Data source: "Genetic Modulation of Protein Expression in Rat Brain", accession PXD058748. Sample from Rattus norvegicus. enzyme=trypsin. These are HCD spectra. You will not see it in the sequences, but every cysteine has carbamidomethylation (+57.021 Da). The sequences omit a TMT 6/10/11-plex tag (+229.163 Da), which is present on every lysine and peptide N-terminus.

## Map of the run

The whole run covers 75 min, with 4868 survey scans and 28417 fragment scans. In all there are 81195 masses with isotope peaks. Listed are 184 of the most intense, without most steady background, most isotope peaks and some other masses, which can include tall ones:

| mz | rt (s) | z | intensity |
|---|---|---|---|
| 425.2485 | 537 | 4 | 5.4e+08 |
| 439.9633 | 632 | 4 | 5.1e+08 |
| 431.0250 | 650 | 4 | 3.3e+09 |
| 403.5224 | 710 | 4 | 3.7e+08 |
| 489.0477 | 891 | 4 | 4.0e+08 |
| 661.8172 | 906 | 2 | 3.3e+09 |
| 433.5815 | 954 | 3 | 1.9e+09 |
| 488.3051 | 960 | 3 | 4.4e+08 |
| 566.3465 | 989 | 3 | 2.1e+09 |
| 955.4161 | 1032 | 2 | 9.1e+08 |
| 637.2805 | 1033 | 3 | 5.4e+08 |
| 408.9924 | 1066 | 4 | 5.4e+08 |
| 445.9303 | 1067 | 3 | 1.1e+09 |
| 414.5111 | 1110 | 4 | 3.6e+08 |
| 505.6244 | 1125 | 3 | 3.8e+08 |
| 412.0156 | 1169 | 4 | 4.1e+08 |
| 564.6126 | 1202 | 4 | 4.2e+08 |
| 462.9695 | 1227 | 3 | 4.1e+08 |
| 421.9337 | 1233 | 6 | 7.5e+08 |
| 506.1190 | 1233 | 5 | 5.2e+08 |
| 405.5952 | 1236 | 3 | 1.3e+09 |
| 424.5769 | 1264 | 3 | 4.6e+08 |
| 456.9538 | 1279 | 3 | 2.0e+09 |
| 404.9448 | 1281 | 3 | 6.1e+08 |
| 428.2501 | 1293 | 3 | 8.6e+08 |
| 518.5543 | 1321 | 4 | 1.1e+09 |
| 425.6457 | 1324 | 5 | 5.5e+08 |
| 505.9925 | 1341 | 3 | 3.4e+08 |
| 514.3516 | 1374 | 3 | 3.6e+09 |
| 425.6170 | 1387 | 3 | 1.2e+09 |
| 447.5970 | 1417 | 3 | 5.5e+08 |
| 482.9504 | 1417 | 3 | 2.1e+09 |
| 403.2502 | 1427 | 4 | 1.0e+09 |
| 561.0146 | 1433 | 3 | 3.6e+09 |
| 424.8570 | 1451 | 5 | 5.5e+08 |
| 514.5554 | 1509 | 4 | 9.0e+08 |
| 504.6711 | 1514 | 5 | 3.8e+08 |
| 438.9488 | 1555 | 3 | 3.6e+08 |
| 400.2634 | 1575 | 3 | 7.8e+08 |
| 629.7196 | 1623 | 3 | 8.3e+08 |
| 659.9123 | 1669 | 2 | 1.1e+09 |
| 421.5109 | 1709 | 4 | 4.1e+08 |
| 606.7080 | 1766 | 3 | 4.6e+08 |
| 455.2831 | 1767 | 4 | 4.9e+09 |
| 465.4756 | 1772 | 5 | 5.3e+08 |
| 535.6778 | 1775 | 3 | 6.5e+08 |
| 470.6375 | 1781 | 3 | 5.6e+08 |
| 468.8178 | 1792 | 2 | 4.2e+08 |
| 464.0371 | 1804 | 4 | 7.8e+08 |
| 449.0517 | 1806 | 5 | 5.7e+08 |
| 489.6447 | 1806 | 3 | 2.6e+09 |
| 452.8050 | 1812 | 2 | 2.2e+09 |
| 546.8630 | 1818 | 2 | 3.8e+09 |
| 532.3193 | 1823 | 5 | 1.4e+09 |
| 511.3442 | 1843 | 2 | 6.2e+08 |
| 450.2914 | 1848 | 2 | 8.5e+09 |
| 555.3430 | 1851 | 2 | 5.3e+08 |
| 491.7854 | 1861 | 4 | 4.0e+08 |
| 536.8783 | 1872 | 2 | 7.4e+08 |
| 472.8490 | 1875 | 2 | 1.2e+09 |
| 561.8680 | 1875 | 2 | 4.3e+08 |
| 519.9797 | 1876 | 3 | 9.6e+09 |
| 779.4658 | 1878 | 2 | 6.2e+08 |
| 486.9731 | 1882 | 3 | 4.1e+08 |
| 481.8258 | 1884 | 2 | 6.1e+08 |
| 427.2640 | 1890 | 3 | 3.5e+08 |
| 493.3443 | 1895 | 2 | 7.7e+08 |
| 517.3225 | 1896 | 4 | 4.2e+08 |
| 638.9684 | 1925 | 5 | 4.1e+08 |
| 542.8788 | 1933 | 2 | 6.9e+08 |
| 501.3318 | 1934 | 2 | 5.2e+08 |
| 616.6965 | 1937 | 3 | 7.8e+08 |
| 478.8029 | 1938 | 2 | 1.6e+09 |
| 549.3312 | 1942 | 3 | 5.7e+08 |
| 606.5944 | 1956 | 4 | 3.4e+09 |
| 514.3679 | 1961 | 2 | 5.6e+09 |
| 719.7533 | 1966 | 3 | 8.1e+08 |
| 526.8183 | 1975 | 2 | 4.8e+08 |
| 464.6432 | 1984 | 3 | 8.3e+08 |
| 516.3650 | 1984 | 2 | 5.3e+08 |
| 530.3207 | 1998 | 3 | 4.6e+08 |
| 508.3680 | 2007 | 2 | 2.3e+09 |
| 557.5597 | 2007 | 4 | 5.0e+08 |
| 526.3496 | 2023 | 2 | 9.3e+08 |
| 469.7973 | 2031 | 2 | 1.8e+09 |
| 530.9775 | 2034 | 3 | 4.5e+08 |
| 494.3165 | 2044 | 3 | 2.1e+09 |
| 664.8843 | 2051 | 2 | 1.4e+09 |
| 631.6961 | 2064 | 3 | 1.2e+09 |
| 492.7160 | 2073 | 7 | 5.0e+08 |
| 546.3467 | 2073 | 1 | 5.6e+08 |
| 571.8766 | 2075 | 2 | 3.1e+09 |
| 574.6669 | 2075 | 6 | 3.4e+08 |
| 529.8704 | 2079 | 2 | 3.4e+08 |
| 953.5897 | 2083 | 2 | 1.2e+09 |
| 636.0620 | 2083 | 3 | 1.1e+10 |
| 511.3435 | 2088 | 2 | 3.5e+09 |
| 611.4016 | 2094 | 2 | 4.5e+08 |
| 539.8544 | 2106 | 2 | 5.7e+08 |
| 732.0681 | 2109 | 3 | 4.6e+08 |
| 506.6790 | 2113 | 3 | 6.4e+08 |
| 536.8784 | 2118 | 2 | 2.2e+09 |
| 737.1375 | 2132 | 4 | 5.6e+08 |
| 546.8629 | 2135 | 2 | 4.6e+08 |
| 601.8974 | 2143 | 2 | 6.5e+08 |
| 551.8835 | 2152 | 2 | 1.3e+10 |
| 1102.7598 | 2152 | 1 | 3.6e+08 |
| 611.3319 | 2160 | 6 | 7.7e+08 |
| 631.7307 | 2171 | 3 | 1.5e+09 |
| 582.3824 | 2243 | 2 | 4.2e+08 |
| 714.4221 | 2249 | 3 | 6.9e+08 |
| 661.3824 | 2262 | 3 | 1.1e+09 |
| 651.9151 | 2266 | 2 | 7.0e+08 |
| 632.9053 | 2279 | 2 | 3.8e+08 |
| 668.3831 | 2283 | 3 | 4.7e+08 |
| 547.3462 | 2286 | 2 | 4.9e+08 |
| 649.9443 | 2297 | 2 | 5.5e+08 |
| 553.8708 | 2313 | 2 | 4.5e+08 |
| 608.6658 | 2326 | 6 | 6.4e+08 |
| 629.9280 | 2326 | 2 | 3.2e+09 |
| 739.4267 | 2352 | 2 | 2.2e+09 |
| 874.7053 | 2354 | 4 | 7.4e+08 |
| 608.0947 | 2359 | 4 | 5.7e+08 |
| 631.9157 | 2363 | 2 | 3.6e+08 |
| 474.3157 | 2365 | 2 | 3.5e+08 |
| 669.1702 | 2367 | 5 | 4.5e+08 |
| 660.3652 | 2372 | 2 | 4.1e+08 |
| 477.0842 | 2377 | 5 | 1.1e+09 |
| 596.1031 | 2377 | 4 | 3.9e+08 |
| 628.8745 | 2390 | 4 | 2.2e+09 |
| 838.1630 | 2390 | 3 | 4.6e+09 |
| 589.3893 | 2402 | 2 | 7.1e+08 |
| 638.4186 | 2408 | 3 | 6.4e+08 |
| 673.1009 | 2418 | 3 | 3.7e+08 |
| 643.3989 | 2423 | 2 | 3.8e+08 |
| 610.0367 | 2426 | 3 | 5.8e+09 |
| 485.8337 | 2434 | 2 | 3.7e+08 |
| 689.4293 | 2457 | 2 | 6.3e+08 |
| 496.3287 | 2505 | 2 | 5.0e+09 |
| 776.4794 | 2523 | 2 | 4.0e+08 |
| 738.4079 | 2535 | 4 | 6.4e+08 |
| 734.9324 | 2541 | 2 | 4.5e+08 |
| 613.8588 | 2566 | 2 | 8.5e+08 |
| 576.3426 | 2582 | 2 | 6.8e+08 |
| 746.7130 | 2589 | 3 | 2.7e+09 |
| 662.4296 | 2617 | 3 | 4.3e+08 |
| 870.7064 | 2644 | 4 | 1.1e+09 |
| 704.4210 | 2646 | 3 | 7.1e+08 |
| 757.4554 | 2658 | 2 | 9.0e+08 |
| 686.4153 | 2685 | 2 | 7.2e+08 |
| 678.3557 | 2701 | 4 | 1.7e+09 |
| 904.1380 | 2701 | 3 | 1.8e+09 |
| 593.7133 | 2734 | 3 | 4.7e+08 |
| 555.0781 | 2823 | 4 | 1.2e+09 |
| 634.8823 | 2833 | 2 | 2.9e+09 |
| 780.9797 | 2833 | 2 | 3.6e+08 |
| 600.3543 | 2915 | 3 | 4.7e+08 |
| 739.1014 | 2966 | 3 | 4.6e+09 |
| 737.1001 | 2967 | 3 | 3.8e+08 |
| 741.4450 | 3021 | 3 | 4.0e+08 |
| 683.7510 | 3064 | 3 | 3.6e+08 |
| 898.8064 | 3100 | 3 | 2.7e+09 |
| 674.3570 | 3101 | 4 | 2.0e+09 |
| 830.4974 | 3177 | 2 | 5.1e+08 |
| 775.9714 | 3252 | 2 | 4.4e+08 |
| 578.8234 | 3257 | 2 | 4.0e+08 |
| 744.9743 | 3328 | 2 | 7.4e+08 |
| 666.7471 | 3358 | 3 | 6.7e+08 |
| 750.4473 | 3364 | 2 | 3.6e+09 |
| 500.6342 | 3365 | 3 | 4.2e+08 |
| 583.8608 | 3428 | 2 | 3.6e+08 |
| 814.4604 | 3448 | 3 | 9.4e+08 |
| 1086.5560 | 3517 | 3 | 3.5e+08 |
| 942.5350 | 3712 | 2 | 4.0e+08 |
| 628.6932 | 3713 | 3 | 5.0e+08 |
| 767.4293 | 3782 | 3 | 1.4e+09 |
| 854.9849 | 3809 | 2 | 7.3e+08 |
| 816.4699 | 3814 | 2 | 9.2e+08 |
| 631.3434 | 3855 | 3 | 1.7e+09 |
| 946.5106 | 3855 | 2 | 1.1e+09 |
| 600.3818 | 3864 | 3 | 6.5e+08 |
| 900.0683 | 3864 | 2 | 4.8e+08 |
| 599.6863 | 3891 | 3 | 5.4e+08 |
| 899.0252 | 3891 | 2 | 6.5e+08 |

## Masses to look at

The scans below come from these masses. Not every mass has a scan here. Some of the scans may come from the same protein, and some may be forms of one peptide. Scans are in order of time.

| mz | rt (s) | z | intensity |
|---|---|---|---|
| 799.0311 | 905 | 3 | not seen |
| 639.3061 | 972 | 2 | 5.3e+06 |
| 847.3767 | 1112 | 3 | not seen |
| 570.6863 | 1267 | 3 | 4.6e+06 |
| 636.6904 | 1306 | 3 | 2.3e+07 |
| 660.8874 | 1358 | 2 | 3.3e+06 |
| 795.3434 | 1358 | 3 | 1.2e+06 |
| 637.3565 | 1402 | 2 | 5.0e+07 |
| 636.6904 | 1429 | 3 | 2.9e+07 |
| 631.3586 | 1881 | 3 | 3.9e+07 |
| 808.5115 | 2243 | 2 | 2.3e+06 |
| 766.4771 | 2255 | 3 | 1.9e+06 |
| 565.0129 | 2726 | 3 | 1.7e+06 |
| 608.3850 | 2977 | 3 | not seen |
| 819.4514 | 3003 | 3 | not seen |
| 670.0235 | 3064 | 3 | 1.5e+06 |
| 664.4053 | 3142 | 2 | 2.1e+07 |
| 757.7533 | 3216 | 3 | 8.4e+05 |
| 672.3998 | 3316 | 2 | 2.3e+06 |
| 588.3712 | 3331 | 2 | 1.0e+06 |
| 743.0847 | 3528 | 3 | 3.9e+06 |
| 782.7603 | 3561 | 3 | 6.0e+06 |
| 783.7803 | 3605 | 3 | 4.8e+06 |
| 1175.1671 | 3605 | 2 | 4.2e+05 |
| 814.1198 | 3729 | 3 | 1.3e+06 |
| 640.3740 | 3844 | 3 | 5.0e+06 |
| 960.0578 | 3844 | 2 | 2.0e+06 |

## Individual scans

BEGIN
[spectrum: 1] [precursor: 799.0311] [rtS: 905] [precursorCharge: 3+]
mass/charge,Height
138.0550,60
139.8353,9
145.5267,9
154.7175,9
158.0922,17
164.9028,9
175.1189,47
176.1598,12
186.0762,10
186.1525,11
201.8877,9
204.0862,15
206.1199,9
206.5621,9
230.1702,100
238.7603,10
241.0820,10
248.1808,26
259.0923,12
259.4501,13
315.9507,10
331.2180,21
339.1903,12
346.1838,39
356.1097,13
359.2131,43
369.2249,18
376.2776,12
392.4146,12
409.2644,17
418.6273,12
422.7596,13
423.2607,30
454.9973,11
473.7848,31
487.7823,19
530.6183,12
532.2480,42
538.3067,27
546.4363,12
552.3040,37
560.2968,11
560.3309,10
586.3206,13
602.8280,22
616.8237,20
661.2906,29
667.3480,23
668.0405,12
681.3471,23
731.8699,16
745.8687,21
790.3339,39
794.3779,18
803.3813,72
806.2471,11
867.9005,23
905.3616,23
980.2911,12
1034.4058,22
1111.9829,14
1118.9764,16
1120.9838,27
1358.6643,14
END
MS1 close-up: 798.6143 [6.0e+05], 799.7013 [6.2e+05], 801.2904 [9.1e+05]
Best hit: EKEEEEEEDEEGEGNR
How sure: 99%
Competing matches: n/a
Protein: Periodic tryptophan protein 2 homolog (Pwp2, D3ZV54)
Ion assignments:
y1: 175.1189
y3: 346.1838
y5: 532.2480
y6: 661.2906
y7: 790.3339
y8: 905.3616
y9: 1034.4058
b1: 359.2131
b3 2+: 423.2607
b4 2+: 487.7823
b5 2+: 552.3040
b6 2+: 616.8237
b7 2+: 681.3471
b8 2+: 745.8687
b9 2+: 803.3813
b10 2+: 867.9005
y1-NH3: 158.0922
b9-H2O 2+: 794.3779
a1: 331.2180
int(EE-H2O): 241.0820
int(EE): 259.0923
tag ion: 230.1702

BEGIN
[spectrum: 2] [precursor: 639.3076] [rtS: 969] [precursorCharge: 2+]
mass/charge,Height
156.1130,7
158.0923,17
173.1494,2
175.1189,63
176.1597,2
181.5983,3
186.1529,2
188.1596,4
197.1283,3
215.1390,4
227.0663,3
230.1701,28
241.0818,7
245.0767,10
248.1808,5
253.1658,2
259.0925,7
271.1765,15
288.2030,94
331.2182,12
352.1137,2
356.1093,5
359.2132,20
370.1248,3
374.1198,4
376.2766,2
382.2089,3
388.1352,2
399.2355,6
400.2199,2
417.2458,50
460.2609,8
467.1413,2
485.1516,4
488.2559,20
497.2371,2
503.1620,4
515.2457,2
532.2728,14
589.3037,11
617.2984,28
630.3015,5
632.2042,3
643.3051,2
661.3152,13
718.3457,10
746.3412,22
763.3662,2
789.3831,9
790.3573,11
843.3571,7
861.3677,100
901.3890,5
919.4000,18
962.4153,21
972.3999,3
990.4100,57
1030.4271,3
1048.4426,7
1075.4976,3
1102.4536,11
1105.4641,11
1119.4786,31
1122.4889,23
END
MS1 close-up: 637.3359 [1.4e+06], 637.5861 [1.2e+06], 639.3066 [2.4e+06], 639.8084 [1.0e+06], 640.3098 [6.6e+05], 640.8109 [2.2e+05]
Best hit: EEEEDEIR
How sure: 99%
Competing matches: n/a
Protein: Zinc finger E-box binding homeobox 2 (Zeb2, A0A8I6GES1)
Ion assignments:
y1: 175.1189
y2: 288.2030
y3: 417.2458
y4: 532.2728
y5: 661.3152
y6: 790.3573
y7: 919.4000
b1: 359.2132
b2: 488.2559
b3: 617.2984
b4: 746.3412
b5: 861.3677
b6: 990.4100
y1-NH3: 158.0923
y2-NH3: 271.1765
y3-H2O: 399.2355
y3-NH3: 400.2199
y4-NH3: 515.2457
y5-H2O: 643.3051
y7-H2O: 901.3890
b5-H2O: 843.3571
b6-H2O: 972.3999
a1: 331.2182
a2: 460.2609
a3: 589.3037
a4: 718.3457
a6: 962.4153
p-H2O 2+: 630.3015
int(ED-H2O): 227.0663
int(EE-H2O): 241.0818
int(ED): 245.0767
int(EE): 259.0925
int(EED-H2O): 356.1093
int(EEE-H2O): 370.1248
int(EED): 374.1198
int(EEE): 388.1352
int(EEED): 503.1620
tag ion: 230.1701

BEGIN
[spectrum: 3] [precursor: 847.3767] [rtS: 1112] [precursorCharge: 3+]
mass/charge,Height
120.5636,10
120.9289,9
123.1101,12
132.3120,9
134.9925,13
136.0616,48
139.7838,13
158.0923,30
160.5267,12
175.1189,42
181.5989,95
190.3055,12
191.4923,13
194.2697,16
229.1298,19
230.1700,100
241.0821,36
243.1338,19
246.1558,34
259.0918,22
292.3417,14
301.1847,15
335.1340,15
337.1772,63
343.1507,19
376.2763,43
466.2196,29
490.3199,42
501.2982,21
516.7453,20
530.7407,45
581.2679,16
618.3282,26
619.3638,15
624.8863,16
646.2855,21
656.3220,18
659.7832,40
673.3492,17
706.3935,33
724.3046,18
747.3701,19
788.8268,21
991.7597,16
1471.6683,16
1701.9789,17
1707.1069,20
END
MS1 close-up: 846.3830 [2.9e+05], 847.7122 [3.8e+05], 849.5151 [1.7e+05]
Best hit: RDGDEEEEEEEEESENK
How sure: 99%
Competing matches: n/a
Protein: Zinc finger E-box binding homeobox 2 (Zeb2, A0A8I6GES1)
Ion assignments:
y1: 376.2763
y2: 490.3199
y3: 619.3638
y4: 706.3935
b2: 501.2982
b4: 673.3492
b4 2+: 337.1772
b6 2+: 466.2196
b7 2+: 530.7407
b9 2+: 659.7832
b10 2+: 724.3046
b11 2+: 788.8268
b4-NH3: 656.3220
tag ion: 230.1700

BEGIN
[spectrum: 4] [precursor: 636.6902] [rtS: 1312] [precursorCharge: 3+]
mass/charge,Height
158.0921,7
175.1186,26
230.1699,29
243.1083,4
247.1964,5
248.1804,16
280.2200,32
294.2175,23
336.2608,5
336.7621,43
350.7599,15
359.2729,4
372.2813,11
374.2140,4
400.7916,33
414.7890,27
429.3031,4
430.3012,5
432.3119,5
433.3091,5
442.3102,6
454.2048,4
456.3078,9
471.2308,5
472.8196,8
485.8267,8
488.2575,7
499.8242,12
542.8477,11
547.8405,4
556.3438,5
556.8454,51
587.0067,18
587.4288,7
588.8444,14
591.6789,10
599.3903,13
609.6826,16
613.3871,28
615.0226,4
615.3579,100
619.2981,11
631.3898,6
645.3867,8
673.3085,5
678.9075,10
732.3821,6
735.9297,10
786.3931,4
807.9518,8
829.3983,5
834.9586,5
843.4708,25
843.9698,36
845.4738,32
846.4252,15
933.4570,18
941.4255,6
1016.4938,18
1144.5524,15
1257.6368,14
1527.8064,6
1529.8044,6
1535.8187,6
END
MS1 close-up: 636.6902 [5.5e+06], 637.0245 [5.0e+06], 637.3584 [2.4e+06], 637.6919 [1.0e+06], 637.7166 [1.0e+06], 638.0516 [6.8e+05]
Best hit: KIQM[Oxidation]SNLMNQAR
How sure: 99%
Competing matches: n/a
Protein: V-type proton ATPase subunit E 1 (Atp6v1e1, Q6PCU2)
Ion assignments:
y1: 175.1186
y3: 374.2140
y4: 488.2575
y5: 619.2981
y6: 732.3821
y7: 846.4252
y8: 933.4570
b1: 587.4288
b1 2+: 294.2175
b2 2+: 350.7599
b3 2+: 414.7890
b6 2+: 588.8444
b7 2+: 645.3867
y1-NH3: 158.0921
y4-NH3: 471.2308
y7-NH3: 829.3983
y9-CH4SO: 1016.4938
y10-CH4SO: 1144.5524
y11-CH4SO: 1257.6368
p-CH4SO 3+: 615.3579
tag ion: 230.1699

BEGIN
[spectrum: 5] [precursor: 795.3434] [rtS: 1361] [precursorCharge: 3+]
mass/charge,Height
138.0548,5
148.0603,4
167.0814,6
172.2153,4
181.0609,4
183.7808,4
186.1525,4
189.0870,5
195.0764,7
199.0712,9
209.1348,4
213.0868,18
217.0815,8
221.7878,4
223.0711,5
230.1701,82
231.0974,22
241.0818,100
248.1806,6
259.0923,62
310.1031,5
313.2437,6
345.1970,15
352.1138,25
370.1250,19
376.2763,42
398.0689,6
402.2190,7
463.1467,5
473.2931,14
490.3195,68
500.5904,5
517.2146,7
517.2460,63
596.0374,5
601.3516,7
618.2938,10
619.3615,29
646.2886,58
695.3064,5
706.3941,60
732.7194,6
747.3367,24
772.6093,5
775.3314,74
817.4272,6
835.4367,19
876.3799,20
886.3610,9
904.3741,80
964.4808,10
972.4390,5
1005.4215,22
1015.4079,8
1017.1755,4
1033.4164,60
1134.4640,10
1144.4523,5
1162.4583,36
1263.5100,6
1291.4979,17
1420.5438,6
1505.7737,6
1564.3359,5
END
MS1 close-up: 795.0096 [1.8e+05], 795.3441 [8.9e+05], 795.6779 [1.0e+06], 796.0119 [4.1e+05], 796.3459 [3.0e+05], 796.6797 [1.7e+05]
Relative to scan 3, the neutral mass is about 156.10 Da lighter. The peaks in common include scan 3's y1, y2, y3 and y4. Shifted by that mass: scan 3's b2 to 345.1970 (b1 here), b4 to 517.2460 (b3 here).
Best hit: DGDEEEEEEEEESENK
How sure: 99%
Competing matches: n/a
Protein: Zinc finger E-box binding homeobox 2 (Zeb2, A0A8I6GES1)
Ion assignments:
y1: 376.2763
y2: 490.3195
y3: 619.3615
y4: 706.3941
y5: 835.4367
y6: 964.4808
b1: 345.1970
b2: 402.2190
b3: 517.2460
b4: 646.2886
b5: 775.3314
b6: 904.3741
b7: 1033.4164
b8: 1162.4583
b9: 1291.4979
b10: 1420.5438
y2-NH3: 473.2931
y3-H2O: 601.3516
y5-H2O: 817.4272
b6-H2O: 886.3610
b7-H2O: 1015.4079
b8-H2O: 1144.4523
a4: 618.2938
a5: 747.3367
a6: 876.3799
a7: 1005.4215
a8: 1134.4640
a9: 1263.5100
int(ES-CO): 189.0870
int(ES-H2O): 199.0712
int(ES): 217.0815
int(EE-CO): 231.0974
int(EE-H2O): 241.0818
int(EE): 259.0923
tag ion: 230.1701

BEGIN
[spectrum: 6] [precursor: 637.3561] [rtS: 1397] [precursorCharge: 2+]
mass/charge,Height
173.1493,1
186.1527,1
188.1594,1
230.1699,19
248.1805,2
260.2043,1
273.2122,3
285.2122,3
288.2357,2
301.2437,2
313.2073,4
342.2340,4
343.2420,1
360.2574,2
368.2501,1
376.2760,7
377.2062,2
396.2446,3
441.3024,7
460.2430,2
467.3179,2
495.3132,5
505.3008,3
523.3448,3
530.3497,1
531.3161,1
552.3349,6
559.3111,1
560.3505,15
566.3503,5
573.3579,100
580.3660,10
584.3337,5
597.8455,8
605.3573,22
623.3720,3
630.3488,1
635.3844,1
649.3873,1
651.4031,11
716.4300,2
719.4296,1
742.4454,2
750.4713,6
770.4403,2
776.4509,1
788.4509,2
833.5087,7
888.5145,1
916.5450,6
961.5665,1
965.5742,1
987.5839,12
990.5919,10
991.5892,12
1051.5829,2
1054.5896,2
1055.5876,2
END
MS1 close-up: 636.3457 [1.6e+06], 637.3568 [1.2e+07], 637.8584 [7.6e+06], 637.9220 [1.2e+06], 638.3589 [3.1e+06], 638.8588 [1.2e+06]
Best hit: M[Oxidation]M[Oxidation]VAGFK
How sure: 90%
Competing matches: n/a
Protein: Heterogeneous nuclear ribonucleoprotein U (Hnrnpu, Q6IMY8)
Ion assignments:
y1: 376.2760
y2: 523.3448
y3: 580.3660
y4: 651.4031
y5: 750.4713
b1: 377.2062
y6-CH4SO: 833.5087
b2-CH4SO: 460.2430
b3-CH4SO: 559.3111
b4-CH4SO: 630.3488
p-CH4SO 2+: 605.3573
tag ion: 230.1699

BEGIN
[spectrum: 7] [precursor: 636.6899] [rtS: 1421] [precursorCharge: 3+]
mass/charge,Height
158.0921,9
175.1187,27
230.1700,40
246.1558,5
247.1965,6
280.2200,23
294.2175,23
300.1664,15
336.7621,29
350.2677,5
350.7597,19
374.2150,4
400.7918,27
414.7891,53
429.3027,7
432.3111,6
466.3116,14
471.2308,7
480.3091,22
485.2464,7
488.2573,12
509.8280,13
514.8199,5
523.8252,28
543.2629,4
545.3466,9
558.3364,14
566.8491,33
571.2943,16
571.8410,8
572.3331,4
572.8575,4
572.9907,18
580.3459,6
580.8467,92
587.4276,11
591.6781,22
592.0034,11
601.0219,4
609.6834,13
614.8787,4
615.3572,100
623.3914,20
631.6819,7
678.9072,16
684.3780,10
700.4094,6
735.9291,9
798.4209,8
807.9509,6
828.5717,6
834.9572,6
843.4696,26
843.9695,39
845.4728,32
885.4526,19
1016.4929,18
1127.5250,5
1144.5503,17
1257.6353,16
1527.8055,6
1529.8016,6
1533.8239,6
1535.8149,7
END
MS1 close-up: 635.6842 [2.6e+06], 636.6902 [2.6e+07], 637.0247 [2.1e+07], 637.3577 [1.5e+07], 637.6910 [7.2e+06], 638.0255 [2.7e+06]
Same precursor as scan 4, but 2 min later. A modification may sit on another residue here, which would move the fragments between the two sites. Shared peaks include that scan's b1, b1 2+, b2 2+, b3 2+, y1, y3 and y4.
Best hit: KIQMSNLM[Oxidation]NQAR
How sure: 99%
Competing matches: n/a
Protein: V-type proton ATPase subunit E 1 (Atp6v1e1, Q6PCU2)
Ion assignments:
y1: 175.1187
y2: 246.1558
y3: 374.2150
y4: 488.2573
b1: 587.4276
b1 2+: 294.2175
b2 2+: 350.7597
b3: 828.5717
b3 2+: 414.7891
b4 2+: 480.3091
b5 2+: 523.8252
b6 2+: 580.8467
y1-NH3: 158.0921
y4-NH3: 471.2308
y5-CH4SO: 571.2943
y6-CH4SO: 684.3780
y7-CH4SO: 798.4209
y8-CH4SO: 885.4526
y9-CH4SO: 1016.4929
y10-CH4SO: 1144.5503
y11-CH4SO: 1257.6353
b5-H2O 2+: 514.8199
b6-H2O 2+: 571.8410
b6-NH3 2+: 572.3331
p-CH4SO 3+: 615.3572
tag ion: 230.1700

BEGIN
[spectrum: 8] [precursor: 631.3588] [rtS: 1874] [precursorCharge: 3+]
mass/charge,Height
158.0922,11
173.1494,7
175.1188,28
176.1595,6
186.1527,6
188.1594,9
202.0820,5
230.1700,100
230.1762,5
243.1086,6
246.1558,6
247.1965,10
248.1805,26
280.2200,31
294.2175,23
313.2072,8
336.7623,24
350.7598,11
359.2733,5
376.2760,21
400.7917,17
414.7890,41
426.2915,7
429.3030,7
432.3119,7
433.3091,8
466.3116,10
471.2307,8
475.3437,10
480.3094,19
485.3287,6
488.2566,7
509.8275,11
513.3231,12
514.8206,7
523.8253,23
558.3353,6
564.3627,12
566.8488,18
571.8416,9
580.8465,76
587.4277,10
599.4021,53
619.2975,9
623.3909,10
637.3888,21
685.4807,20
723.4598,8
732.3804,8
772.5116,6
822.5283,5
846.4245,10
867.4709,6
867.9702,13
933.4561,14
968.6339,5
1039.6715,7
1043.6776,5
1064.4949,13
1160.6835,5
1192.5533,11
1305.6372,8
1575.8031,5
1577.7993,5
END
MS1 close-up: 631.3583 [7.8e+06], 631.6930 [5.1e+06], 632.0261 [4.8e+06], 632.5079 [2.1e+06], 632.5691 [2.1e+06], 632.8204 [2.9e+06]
Against scan 7, the neutral mass is about 15.99 Da lighter. Shared peaks include that scan's b2 2+, b3 2+, b4 2+, b5 2+, b6 2+, y1, y2 and y4.
Best hit: KIQMSNLMNQAR
How sure: 99%
Competing matches: n/a
Protein: V-type proton ATPase subunit E 1 (Atp6v1e1, Q6PCU2)
Ion assignments:
y1: 175.1188
y2: 246.1558
y4: 488.2566
y5: 619.2975
y6: 732.3804
y7: 846.4245
y8: 933.4561
y9: 1064.4949
y10: 1192.5533
y11: 1305.6372
b1: 587.4277
b1 2+: 294.2175
b2 2+: 350.7598
b3 2+: 414.7890
b4 2+: 480.3094
b5 2+: 523.8253
b6: 1160.6835
b6 2+: 580.8465
b7 2+: 637.3888
y1-NH3: 158.0922
y4-NH3: 471.2307
b5-H2O 2+: 514.8206
b6-H2O 2+: 571.8416
int(SN): 202.0820
int(NQ): 243.1086
tag ion: 230.1700

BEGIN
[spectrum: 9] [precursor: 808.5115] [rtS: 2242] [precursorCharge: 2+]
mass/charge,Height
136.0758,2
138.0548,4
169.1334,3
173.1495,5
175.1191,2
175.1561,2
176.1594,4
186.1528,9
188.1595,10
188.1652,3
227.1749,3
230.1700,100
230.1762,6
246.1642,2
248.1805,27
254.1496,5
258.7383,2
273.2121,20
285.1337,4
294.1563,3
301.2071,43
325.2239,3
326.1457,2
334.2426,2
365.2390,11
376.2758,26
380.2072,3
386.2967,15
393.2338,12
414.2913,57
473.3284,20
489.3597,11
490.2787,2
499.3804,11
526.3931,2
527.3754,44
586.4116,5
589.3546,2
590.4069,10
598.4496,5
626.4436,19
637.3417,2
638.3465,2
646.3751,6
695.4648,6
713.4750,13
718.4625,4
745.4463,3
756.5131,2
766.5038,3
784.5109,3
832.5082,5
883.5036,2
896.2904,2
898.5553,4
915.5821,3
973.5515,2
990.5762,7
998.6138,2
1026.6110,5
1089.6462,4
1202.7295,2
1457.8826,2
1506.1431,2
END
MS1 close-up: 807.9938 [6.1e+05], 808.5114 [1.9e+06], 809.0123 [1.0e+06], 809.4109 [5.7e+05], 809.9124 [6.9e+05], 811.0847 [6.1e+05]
Best hit: ALLVSANQTLK
How sure: 99%
Competing matches: n/a
Protein: Ubiquitin carboxyl-terminal hydrolase 48 (Usp48, Q76LT8)
Ion assignments:
y1: 376.2758
y2: 489.3597
y3: 590.4069
y4: 718.4625
y5: 832.5082
y7: 990.5762
y8: 1089.6462
y9: 1202.7295
b1: 301.2071
b2: 414.2913
b3: 527.3754
b4: 626.4436
b5: 713.4750
b6: 784.5109
b7: 898.5553
b8: 1026.6110
y7-NH3: 973.5515
b5-H2O: 695.4648
b6-H2O: 766.5038
a1: 273.2121
a2: 386.2967
a3: 499.3804
a4: 598.4496
a6: 756.5131
a8: 998.6138
int(LL): 227.1749
tag ion: 230.1700

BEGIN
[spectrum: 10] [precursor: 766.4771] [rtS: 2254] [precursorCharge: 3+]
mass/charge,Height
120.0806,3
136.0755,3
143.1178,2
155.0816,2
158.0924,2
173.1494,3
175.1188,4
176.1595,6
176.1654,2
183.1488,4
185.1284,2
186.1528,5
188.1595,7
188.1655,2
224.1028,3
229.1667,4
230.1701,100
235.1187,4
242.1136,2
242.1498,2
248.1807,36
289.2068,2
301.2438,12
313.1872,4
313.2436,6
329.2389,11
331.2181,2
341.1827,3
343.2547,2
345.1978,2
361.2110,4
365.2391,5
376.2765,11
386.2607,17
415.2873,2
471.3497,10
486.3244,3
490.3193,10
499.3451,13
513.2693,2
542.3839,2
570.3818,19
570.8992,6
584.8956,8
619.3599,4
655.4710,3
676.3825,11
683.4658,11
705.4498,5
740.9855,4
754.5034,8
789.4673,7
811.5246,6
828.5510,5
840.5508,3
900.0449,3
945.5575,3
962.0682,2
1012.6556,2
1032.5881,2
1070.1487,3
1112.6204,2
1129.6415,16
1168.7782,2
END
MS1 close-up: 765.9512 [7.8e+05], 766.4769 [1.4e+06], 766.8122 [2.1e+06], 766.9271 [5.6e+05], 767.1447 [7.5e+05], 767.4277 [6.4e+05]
Best hit: VGIALAGKPSGVIGENK
How sure: 99%
Competing matches: n/a
Protein: Biorientation of chromosomes in cell division 1-like 1 (Bod1l1, M0RC54)
Ion assignments:
y1: 376.2765
y2: 490.3193
y3: 619.3599
y4: 676.3825
y5: 789.4673
y7: 945.5575
y8: 1032.5881
y9: 1129.6415
y14 2+: 900.0449
b1: 329.2389
b2: 386.2607
b3: 499.3451
b4: 570.3818
b5: 683.4658
b6: 754.5034
b7: 811.5246
b8: 1168.7782
b8 2+: 584.8956
b11 2+: 705.4498
y9-NH3: 1112.6204
a1: 301.2438
a3: 471.3497
a4: 542.3839
a5: 655.4710
int(IA): 185.1284
int(PSG-H2O): 224.1028
int(PSG): 242.1136
int(GIA): 242.1498
int(ALAG): 313.1872
int(PSGV): 341.1827
int(GK): 415.2873
int(AGK): 486.3244
tag ion: 230.1701

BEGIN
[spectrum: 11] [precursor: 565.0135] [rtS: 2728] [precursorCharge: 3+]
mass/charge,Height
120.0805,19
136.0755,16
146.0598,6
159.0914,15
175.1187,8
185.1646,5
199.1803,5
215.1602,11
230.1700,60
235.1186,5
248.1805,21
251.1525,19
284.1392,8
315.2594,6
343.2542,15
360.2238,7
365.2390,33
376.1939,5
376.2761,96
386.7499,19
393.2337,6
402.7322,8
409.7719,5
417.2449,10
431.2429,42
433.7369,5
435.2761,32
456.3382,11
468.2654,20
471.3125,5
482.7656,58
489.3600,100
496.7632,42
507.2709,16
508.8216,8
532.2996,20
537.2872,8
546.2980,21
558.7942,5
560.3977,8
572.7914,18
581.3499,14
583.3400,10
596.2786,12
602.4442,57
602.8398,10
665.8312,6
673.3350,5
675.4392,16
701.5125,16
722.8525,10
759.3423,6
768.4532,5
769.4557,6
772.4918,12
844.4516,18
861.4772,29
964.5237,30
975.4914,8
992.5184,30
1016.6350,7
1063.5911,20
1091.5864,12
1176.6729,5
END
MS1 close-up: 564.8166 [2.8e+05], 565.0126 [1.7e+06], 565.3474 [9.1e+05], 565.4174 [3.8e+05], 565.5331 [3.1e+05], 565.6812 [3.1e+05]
Best hit: RDVFGGMVLLK
How sure: 99%
Competing matches: n/a
Protein: Arachidonate--CoA ligase (Slc27a4, A6JTS4)
Ion assignments:
y1: 376.2761
y2: 489.3600
y3: 602.4442
y4: 701.5125
b2 2+: 251.1525
b5 2+: 402.7322
b6: 861.4772
b6 2+: 431.2429
b7: 992.5184
b7 2+: 496.7632
b8: 1091.5864
b8 2+: 546.2980
b9 2+: 602.8398
b3-NH3: 583.3400
b6-NH3: 844.4516
b7-NH3: 975.4914
b8-H2O 2+: 537.2872
a7: 964.5237
a8: 1063.5911
imm F: 120.0805
tag ion: 230.1700

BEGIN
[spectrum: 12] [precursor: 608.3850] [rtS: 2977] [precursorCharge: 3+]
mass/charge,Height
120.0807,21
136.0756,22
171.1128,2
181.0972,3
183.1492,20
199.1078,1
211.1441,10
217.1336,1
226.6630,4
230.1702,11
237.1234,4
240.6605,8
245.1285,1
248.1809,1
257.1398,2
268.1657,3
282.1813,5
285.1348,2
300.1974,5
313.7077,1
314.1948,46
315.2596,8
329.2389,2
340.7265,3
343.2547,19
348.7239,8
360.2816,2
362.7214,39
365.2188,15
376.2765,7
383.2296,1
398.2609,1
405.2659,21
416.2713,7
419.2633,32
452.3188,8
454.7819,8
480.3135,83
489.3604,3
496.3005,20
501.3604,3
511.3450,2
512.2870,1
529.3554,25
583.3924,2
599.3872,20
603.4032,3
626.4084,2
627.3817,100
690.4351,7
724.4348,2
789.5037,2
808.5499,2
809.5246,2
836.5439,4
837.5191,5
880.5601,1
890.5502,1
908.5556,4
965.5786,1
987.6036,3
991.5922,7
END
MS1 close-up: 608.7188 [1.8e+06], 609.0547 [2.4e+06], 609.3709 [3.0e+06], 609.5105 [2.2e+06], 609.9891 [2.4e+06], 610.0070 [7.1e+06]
Best hit: VSLPPIPTVSNIK
How sure: 90%
Competing matches: n/a
Protein: Ubiquitin-associated protein 1 (Ubap1, Q5XIS7)
Ion assignments:
y1: 376.2765
y2: 489.3604
y3: 603.4032
y4: 690.4351
y5: 789.5037
y6: 890.5502
y7: 987.6036
b1: 329.2389
b2: 416.2713
b3: 529.3554
b4: 626.4084
b6: 836.5439
b2-H2O: 398.2609
b3-H2O: 511.3450
a3: 501.3604
a6: 808.5499
tag ion: 230.1702

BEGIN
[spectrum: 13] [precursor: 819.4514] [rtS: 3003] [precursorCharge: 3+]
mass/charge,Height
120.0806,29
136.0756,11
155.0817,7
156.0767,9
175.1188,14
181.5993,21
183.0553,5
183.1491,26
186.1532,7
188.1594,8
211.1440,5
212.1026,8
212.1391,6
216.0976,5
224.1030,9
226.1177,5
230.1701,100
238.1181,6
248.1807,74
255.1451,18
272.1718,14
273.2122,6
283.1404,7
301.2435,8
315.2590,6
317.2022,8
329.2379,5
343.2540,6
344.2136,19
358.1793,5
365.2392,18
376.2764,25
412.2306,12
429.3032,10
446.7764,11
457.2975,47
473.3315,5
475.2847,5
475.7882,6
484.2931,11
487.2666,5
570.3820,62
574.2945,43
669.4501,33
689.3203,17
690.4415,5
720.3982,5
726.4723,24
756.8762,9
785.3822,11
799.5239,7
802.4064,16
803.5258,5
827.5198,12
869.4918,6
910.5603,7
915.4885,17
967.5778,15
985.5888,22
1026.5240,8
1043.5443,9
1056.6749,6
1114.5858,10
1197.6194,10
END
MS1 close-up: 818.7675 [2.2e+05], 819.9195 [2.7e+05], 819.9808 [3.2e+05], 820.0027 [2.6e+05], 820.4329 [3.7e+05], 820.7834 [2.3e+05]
Best hit: NILVGTTGPIM[Oxidation]AQLLDSNTPR
How sure: 99%
Competing matches: n/a
Protein: Ubiquitin-associated protein 1 (Ubap1, Q5XIS7)
Ion assignments:
y1: 175.1188
y2: 272.1718
y4: 487.2666
y5: 574.2945
y6: 689.3203
y7: 802.4064
y8: 915.4885
y9: 1043.5443
y10: 1114.5858
b1: 344.2136
b2: 457.2975
b3: 570.3820
b4: 669.4501
b5: 726.4723
b6: 827.5198
b8: 985.5888
y2-NH3: 255.1451
y7-NH3: 785.3822
y9-NH3: 1026.5240
y11-CH4SO: 1197.6194
b7-H2O: 910.5603
b8-H2O: 967.5778
a2: 429.3032
a6: 799.5239
int(GP): 155.0817
int(PI-CO): 183.1491
int(PI): 211.1440
int(NT): 216.0976
int(PIM[Oxidation]): 358.1793
tag ion: 230.1701

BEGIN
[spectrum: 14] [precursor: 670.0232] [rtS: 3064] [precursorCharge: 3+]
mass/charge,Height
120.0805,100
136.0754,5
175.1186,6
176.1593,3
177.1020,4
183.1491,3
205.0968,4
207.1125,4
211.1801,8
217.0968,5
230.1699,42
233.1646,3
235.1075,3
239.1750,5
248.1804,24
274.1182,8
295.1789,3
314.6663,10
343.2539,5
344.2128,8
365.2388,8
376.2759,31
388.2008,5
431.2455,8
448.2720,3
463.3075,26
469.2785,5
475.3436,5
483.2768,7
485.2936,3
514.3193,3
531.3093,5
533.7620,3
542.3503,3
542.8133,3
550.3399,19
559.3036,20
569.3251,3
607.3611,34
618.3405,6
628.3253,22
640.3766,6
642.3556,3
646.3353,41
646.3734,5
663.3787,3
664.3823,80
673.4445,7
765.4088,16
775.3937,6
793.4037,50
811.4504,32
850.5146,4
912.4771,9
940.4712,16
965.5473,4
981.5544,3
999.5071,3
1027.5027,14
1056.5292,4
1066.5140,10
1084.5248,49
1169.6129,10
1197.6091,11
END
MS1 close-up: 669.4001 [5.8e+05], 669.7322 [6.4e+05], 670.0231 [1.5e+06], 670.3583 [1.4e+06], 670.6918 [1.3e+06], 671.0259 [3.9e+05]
Best hit: NSQSFFSGLFGGSSK
How sure: 99%
Competing matches: n/a
Protein: Alpha-soluble NSF attachment protein (Napa, P54921)
Ion assignments:
y1: 376.2759
y2: 463.3075
y3: 550.3399
y4: 607.3611
y5: 664.3823
y6: 811.4504
y8: 981.5544
b1: 344.2128
b2: 431.2455
b3: 559.3036
b4: 646.3353
b5: 793.4037
b6: 940.4712
b7: 1027.5027
b8: 1084.5248
b9: 1197.6091
y4-H2O 2+: 295.1789
y5-H2O: 646.3734
b4-H2O: 628.3253
b5-H2O: 775.3937
b8-H2O: 1066.5140
a3: 531.3093
a4: 618.3405
a5: 765.4088
a6: 912.4771
a7: 999.5071
a8: 1056.5292
a9: 1169.6129
int(FG-CO): 177.1020
int(FG): 205.0968
int(SF-CO): 207.1125
int(SF-H2O): 217.0968
int(SF): 235.1075
imm F: 120.0805
tag ion: 230.1699

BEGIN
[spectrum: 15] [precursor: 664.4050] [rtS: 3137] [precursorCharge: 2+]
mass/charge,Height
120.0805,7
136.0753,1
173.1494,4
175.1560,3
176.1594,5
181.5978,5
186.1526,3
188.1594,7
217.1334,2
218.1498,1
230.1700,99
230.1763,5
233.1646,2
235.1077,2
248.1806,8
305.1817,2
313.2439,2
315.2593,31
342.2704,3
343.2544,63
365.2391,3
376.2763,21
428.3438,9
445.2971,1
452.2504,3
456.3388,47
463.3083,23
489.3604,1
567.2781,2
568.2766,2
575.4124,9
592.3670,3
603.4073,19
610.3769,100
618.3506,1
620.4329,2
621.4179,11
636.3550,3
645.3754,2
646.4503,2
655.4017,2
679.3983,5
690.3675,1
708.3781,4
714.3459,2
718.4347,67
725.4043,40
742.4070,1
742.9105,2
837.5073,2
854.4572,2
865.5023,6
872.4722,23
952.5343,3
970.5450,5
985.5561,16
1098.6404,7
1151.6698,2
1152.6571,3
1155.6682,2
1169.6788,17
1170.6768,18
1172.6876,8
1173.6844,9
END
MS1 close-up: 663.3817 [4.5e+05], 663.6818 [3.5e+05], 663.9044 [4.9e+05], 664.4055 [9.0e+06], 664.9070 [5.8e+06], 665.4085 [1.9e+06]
Best hit: LLFDFSK
How sure: 99%
Competing matches: n/a
Protein: Electrogenic sodium bicarbonate cotransporter 4 (Slc4a5, Q6RI88)
Ion assignments:
y1: 376.2763
y2: 463.3083
y3: 610.3769
y4: 725.4043
y5: 872.4722
y6: 985.5561
b1: 343.2544
b2: 456.3388
b3: 603.4073
b4: 718.4347
b5: 865.5023
b6: 952.5343
y2-H2O: 445.2971
y3-H2O: 592.3670
y4-NH3: 708.3781
y5-H2O: 854.4572
a1: 315.2593
a2: 428.3438
a3: 575.4124
a5: 837.5073
p-H2O 2+: 655.4017
int(FS): 235.1077
imm F: 120.0805
tag ion: 230.1700

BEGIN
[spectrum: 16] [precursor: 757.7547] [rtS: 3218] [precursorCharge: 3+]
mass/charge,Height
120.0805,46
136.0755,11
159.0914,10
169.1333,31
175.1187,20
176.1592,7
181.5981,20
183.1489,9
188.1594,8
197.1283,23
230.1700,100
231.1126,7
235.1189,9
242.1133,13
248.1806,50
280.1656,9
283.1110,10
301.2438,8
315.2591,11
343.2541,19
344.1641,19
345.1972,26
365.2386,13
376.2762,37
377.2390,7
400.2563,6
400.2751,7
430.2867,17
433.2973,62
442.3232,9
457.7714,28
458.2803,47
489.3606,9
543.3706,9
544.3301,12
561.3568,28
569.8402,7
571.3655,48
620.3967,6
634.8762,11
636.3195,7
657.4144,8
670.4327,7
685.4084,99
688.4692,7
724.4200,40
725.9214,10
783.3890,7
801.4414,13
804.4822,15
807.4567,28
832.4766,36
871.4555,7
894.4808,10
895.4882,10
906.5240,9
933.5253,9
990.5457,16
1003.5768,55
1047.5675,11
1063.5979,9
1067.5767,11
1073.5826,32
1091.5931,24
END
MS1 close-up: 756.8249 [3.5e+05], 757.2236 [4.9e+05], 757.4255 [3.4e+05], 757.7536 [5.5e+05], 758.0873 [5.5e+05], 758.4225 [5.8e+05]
Best hit: DLLNFTGTIPVM[Oxidation]YQGK
How sure: 99%
Competing matches: n/a
Protein: UEV and lactate/malate dehyrogenase domains (Uevld, A0A8I6ALM7)
Ion assignments:
y1: 376.2762
y2: 433.2973
y3: 561.3568
y4: 724.4200
y5: 871.4555
y7: 1067.5767
b1: 345.1972
b2: 458.2803
b3: 571.3655
b4: 685.4084
b5: 832.4766
b6: 933.5253
b7: 990.5457
b8: 1091.5931
y3-NH3: 544.3301
y5-CH4SO: 807.4567
y6-CH4SO: 906.5240
y7-CH4SO: 1003.5768
b8-H2O: 1073.5826
a2: 430.2867
a3: 543.3706
a4: 657.4144
a5: 804.4822
a8: 1063.5979
int(PV-CO): 169.1333
int(PV): 197.1283
int(PVM[Oxidation]): 344.1641
imm F: 120.0805
imm Y: 136.0755
tag ion: 230.1700

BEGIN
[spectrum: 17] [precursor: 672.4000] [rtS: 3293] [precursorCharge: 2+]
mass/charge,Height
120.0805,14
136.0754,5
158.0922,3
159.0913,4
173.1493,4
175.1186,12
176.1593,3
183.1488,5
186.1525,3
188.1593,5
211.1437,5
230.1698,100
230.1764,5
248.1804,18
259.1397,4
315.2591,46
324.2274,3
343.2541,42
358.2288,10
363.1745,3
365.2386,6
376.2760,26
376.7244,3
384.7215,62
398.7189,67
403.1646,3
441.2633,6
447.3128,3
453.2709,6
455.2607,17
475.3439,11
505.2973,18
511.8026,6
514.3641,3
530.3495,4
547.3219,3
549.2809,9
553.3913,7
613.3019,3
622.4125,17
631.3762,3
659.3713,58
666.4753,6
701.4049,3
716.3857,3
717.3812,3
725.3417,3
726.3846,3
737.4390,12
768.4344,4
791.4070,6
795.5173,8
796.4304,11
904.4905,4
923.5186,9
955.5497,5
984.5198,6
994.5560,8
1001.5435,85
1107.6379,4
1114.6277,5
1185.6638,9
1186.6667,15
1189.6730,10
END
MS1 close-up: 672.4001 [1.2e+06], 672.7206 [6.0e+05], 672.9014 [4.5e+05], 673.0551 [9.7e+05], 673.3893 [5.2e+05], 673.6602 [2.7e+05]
Best hit: IPLLECLTR
How sure: 99%
Competing matches: n/a
Protein: RB1-inducible coiled-coil protein 1 (Rb1cc1, D3ZHK4)
Ion assignments:
y1: 175.1186
y4: 549.2809
y6: 791.4070
y7: 904.4905
y8: 1001.5435
b1: 343.2541
b3: 553.3913
b4: 666.4753
b5: 795.5173
b6: 955.5497
y1-NH3: 158.0922
y2-NH3: 259.1397
y8-NH3: 984.5198
a1: 315.2591
int(PLL): 324.2274
int(LEC): 403.1646
int(PLLE): 453.2709
int(PLLEC): 613.3019
int(PLLECL): 726.3846
tag ion: 230.1698
Another precursor seems to contribute: QFPGHLLAWDFVK/3 at m/z 672.72, with y1 376.2760, y2 475.3439, b2 505.2973, y3 622.4125, b4 659.3713, y4 737.4390, b5 796.4304, y5 923.5186, y6 994.5560, y7 1107.6379

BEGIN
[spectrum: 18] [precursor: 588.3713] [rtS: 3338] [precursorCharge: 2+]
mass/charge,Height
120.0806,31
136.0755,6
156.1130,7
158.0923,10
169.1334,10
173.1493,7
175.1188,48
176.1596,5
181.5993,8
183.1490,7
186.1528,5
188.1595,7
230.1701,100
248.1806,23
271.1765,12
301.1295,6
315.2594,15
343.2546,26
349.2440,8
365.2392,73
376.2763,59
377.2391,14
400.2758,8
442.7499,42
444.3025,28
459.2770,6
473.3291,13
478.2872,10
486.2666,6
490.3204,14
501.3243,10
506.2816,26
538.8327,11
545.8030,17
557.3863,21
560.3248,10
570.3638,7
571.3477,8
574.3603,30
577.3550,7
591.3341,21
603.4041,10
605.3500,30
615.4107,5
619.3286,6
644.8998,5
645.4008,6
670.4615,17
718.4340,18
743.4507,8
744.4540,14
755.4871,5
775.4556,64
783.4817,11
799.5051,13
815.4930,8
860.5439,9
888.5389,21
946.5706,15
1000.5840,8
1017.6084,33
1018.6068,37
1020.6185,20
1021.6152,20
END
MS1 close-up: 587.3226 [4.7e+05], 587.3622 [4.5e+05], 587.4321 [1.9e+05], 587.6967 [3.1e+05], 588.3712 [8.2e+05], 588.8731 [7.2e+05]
Best hit: FEVLGLLR
How sure: 99%
Competing matches: n/a
Protein: Short transient receptor potential channel 4 (Trpc4, O35119)
Ion assignments:
y1: 175.1188
y6: 670.4615
y7: 799.5051
b1: 377.2391
b2: 506.2816
b3: 605.3500
b4: 718.4340
b5: 775.4556
b6: 888.5389
y1-NH3: 158.0923
y2-NH3: 271.1765
a1: 349.2440
a2: 478.2872
a3: 577.3550
a6: 860.5439
imm F: 120.0806
tag ion: 230.1701
Another precursor seems to contribute: GTLIEAFPVLGGK/3 at m/z 587.36, with y1 376.2763, y3 490.3204, b3 501.3243, y4 603.4041, b5 743.4507

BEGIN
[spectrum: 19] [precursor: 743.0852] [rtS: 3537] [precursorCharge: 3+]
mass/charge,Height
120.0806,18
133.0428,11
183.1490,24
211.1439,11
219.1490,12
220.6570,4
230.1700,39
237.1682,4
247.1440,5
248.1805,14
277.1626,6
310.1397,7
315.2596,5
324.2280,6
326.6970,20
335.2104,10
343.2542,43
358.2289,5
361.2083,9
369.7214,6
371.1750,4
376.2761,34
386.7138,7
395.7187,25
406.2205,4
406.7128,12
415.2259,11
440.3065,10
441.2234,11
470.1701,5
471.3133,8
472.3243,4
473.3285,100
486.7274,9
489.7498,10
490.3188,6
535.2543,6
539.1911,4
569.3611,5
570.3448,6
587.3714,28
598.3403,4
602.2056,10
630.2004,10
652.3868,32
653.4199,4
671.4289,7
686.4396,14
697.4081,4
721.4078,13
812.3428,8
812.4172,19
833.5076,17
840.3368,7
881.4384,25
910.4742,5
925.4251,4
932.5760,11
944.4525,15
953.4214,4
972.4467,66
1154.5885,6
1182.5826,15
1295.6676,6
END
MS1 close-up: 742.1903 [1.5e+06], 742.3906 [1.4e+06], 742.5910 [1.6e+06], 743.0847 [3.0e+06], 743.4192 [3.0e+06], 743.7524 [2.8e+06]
Best hit: LPPDCCPLLVFVNPK
How sure: 99%
Competing matches: n/a
Protein: Diacylglycerol kinase theta (Dgkq, D3ZEY4)
Ion assignments:
y1: 376.2761
y2: 473.3285
y2 2+: 237.1682
y3: 587.3714
y4: 686.4396
y5: 833.5076
y6: 932.5760
b1: 343.2542
b2: 440.3065
b4: 652.3868
b5: 812.4172
b6: 972.4467
b8: 1182.5826
b9: 1295.6676
y3-H2O: 569.3611
y3-NH3: 570.3448
y4-NH3 2+: 335.2104
a1: 315.2596
a6: 944.4525
a8: 1154.5885
int(PL-CO): 183.1490
int(PL): 211.1439
int(VF-CO): 219.1490
int(VF): 247.1440
int(PPD): 310.1397
int(PLL): 324.2280
int(CPL): 371.1750
int(PPDC): 470.1701
int(PPDCC): 630.2004
imm F: 120.0806
imm C(cam): 133.0428
tag ion: 230.1700

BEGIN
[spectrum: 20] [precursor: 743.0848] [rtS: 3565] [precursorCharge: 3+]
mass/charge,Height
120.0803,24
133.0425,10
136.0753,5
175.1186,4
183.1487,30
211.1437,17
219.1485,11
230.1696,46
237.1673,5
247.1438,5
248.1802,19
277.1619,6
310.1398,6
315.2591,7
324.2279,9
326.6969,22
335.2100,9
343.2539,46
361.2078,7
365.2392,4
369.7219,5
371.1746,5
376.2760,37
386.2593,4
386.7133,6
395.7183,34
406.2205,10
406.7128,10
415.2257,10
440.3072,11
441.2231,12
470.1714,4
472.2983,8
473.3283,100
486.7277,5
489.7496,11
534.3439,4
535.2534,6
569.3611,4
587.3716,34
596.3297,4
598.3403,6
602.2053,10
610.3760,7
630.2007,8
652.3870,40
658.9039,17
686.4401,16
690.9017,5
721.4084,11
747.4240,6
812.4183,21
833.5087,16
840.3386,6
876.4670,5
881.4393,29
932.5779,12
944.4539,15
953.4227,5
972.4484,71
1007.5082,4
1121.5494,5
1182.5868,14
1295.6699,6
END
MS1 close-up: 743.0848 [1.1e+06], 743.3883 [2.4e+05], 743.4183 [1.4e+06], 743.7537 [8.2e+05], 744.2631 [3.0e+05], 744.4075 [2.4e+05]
The same precursor as scan 19 and at about the same time. The peaks in common include that scan's b9, y1, y2, y2 2+, y3, y4, y5 and y6.
Best hit: LPPDCCPLLVFVNPK
How sure: 99%
Competing matches: n/a
Protein: Diacylglycerol kinase theta (Dgkq, D3ZEY4)
Ion assignments:
y1: 376.2760
y2: 473.3283
y2 2+: 237.1673
y3: 587.3716
y4: 686.4401
y5: 833.5087
y6: 932.5779
b1: 343.2539
b2: 440.3072
b4: 652.3870
b5: 812.4183
b6: 972.4484
b8: 1182.5868
b9: 1295.6699
y3-H2O: 569.3611
y4-NH3 2+: 335.2100
a1: 315.2591
a6: 944.4539
int(PL-CO): 183.1487
int(PL): 211.1437
int(VF-CO): 219.1485
int(VF): 247.1438
int(PPD): 310.1398
int(PLL): 324.2279
int(CPL): 371.1746
int(PPDC): 470.1714
int(PPDCC): 630.2007
imm F: 120.0803
imm C(cam): 133.0425
tag ion: 230.1696

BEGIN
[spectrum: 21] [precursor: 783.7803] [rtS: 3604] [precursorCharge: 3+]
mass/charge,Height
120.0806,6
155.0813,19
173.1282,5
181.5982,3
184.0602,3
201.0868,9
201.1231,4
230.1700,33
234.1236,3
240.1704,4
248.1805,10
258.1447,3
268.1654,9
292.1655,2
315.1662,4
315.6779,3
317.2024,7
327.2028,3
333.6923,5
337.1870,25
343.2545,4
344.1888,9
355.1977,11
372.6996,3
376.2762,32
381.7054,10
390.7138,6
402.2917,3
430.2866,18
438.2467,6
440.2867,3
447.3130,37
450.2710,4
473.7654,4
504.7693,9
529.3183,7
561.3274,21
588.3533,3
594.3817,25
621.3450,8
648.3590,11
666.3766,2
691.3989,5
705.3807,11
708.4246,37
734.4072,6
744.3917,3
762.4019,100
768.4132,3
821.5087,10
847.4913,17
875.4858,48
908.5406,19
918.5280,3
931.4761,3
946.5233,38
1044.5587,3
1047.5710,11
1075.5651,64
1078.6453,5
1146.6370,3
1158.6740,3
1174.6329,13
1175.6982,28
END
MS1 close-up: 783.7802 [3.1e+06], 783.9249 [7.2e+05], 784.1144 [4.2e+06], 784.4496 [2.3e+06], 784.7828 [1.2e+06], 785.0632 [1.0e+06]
Best hit: SLMSGGLAEVPGLSINFAK
How sure: 99%
Competing matches: n/a
Protein: Peroxisomal multifunctional enzyme type 2 (Hsd17b4, P97852)
Ion assignments:
y1: 376.2762
y2: 447.3130
y3: 594.3817
y4: 708.4246
y5: 821.5087
y6: 908.5406
y8: 1078.6453
y9: 1175.6982
y9 2+: 588.3533
b1: 317.2024
b2: 430.2866
b3: 561.3274
b4: 648.3590
b5: 705.3807
b6: 762.4019
b7: 875.4858
b8: 946.5233
b9: 1075.5651
b10: 1174.6329
y4-NH3: 691.3989
y9-NH3: 1158.6740
b6-H2O: 744.3917
a2: 402.2917
a6: 734.4072
a7: 847.4913
a8: 918.5280
a9: 1047.5710
a10: 1146.6370
int(PG): 155.0813
int(LS-CO): 173.1282
int(AE): 201.0868
int(LS): 201.1231
int(GLS): 258.1447
int(PGL): 268.1654
int(SIN): 315.1662
int(PGLS): 355.1977
imm F: 120.0806
tag ion: 230.1700

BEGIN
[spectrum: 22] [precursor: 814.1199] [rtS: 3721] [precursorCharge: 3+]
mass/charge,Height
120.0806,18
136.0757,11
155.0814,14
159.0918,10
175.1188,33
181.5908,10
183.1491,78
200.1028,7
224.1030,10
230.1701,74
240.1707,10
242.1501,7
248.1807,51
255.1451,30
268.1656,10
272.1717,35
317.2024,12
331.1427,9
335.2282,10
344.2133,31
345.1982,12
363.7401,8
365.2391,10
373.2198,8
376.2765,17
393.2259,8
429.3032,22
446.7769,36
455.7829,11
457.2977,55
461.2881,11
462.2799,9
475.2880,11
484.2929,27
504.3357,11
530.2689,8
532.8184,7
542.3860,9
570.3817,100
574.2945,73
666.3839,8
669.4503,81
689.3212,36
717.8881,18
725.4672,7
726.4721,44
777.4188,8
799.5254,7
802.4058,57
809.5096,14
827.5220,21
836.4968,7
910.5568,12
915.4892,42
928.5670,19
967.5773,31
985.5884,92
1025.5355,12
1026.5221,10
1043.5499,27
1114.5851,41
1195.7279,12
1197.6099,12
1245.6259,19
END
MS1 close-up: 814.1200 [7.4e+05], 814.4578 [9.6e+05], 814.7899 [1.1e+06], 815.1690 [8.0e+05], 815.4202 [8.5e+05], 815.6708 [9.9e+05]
Compared with scan 13, this peptide measures about 15.99 Da lighter. Shared peaks include scan 13's y1, y2, y5, y6, y7, y8, y9 and y10.
Best hit: NILVGTTGPIMAQLLDSNTPR
How sure: 99%
Competing matches: n/a
Protein: Ubiquitin-associated protein 1 (Ubap1, Q5XIS7)
Ion assignments:
y1: 175.1188
y2: 272.1717
y3: 373.2198
y5: 574.2945
y6: 689.3212
y7: 802.4058
y8: 915.4892
y9: 1043.5499
y10: 1114.5851
y11: 1245.6259
b1: 344.2133
b2: 457.2977
b3: 570.3817
b4: 669.4503
b5: 726.4721
b6: 827.5220
b7: 928.5670
b8: 985.5884
b10: 1195.7279
y2-NH3: 255.1451
y9-H2O: 1025.5355
y9-NH3: 1026.5221
b6-H2O: 809.5096
b7-H2O: 910.5568
b8-H2O: 967.5773
a2: 429.3032
a3: 542.3860
a6: 799.5254
int(GP): 155.0814
int(AQ): 200.1028
int(QL): 242.1501
int(GPI): 268.1656
int(MAQ): 331.1427
tag ion: 230.1701

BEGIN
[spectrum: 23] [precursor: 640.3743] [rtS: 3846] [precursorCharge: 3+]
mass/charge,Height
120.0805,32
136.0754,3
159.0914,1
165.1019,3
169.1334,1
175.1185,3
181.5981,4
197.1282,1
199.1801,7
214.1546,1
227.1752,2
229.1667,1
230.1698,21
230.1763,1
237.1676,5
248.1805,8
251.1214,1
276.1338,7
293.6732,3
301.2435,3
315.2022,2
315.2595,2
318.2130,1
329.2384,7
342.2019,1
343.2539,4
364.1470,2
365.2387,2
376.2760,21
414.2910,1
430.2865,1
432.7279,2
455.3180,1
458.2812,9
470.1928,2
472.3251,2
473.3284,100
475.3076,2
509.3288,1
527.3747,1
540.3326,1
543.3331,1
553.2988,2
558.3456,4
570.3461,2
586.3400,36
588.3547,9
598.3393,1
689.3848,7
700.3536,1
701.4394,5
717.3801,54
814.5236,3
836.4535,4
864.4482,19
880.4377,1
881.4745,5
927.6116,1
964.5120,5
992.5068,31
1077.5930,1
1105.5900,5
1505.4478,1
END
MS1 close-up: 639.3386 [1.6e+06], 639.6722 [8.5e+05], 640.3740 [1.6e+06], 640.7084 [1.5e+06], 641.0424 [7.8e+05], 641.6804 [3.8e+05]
Best hit: VEQMFQILLDPK
How sure: 99%
Competing matches: n/a
Protein: Protein unc-45 homolog A (Unc45a, Q32PZ3)
Ion assignments:
y1: 376.2760
y2: 473.3284
y2 2+: 237.1676
y3: 588.3547
y4: 701.4394
y5: 814.5236
y6: 927.6116
b1: 329.2384
b2: 458.2812
b3: 586.3400
b4: 717.3801
b5: 864.4482
b6: 992.5068
b7: 1105.5900
y2-H2O: 455.3180
y3-H2O: 570.3461
b4-NH3: 700.3536
a1: 301.2435
a2: 430.2865
a3: 558.3456
a4: 689.3848
a5: 836.4535
a6: 964.5120
a7: 1077.5930
int(IL-CO): 199.1801
int(IL): 227.1752
int(FQ): 276.1338
int(LLD): 342.2019
imm F: 120.0805
tag ion: 230.1698

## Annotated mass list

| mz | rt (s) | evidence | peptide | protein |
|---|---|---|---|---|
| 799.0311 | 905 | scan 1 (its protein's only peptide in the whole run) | EKEEEEEEDEEGEGNR | Pwp2 (rests on one peptide) |
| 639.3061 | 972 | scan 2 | EEEEDEIR | Zeb2 |
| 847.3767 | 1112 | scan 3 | RDGDEEEEEEEEESENK | Zeb2 |
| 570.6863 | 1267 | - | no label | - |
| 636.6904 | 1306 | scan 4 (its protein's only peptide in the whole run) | KIQM[Oxidation]SNLMNQAR | Atp6v1e1 (rests on one peptide) |
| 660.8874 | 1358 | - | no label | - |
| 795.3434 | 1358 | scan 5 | DGDEEEEEEEEESENK | Zeb2 |
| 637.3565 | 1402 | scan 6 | M[Oxidation]M[Oxidation]VAGFK | Hnrnpu |
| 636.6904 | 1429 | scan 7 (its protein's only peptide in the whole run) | KIQMSNLM[Oxidation]NQAR | Atp6v1e1 (rests on one peptide) |
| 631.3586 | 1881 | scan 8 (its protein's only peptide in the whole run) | KIQMSNLMNQAR | Atp6v1e1 (rests on one peptide) |
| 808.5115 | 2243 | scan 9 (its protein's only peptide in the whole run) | ALLVSANQTLK | Usp48 (rests on one peptide) |
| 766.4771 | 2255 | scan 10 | VGIALAGKPSGVIGENK | Bod1l1 |
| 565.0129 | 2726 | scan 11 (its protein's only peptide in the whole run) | RDVFGGMVLLK | Slc27a4 (rests on one peptide) |
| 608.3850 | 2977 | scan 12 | VSLPPIPTVSNIK | Ubap1 |
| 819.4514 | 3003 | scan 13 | NILVGTTGPIM[Oxidation]AQLLDSNTPR | Ubap1 |
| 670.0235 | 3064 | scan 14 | NSQSFFSGLFGGSSK | Napa |
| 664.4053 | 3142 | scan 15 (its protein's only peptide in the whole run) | LLFDFSK | Slc4a5 (rests on one peptide) |
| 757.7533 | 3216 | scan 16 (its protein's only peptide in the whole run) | DLLNFTGTIPVM[Oxidation]YQGK | Uevld (rests on one peptide) |
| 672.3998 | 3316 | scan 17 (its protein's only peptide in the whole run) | IPLLECLTR | Rb1cc1 (rests on one peptide) |
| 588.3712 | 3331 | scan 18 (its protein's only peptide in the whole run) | FEVLGLLR | Trpc4 (rests on one peptide) |
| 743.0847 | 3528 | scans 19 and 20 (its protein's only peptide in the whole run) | LPPDCCPLLVFVNPK | Dgkq (rests on one peptide) |
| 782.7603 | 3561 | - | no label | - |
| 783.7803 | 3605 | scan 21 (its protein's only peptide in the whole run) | SLMSGGLAEVPGLSINFAK | Hsd17b4 (rests on one peptide) |
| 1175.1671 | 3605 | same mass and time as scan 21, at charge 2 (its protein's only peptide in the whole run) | SLMSGGLAEVPGLSINFAK | Hsd17b4 (rests on one peptide) |
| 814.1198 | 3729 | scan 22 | NILVGTTGPIMAQLLDSNTPR | Ubap1 |
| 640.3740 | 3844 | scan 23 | VEQMFQILLDPK | Unc45a |
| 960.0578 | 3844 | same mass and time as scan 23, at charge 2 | VEQMFQILLDPK | Unc45a |

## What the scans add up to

- Scans 2, 3 and 5: 3 peptides of Zinc finger E-box binding homeobox 2 (Zeb2, A0A8I6GES1). These scans cover residues 170-177 and 1242-1258 of its 1303 residues.
- Scans 12, 13 and 22: 2 peptides of Ubiquitin-associated protein 1 (Ubap1, Q5XIS7). These scans cover residues 182-202 and 252-264 of its 502 residues.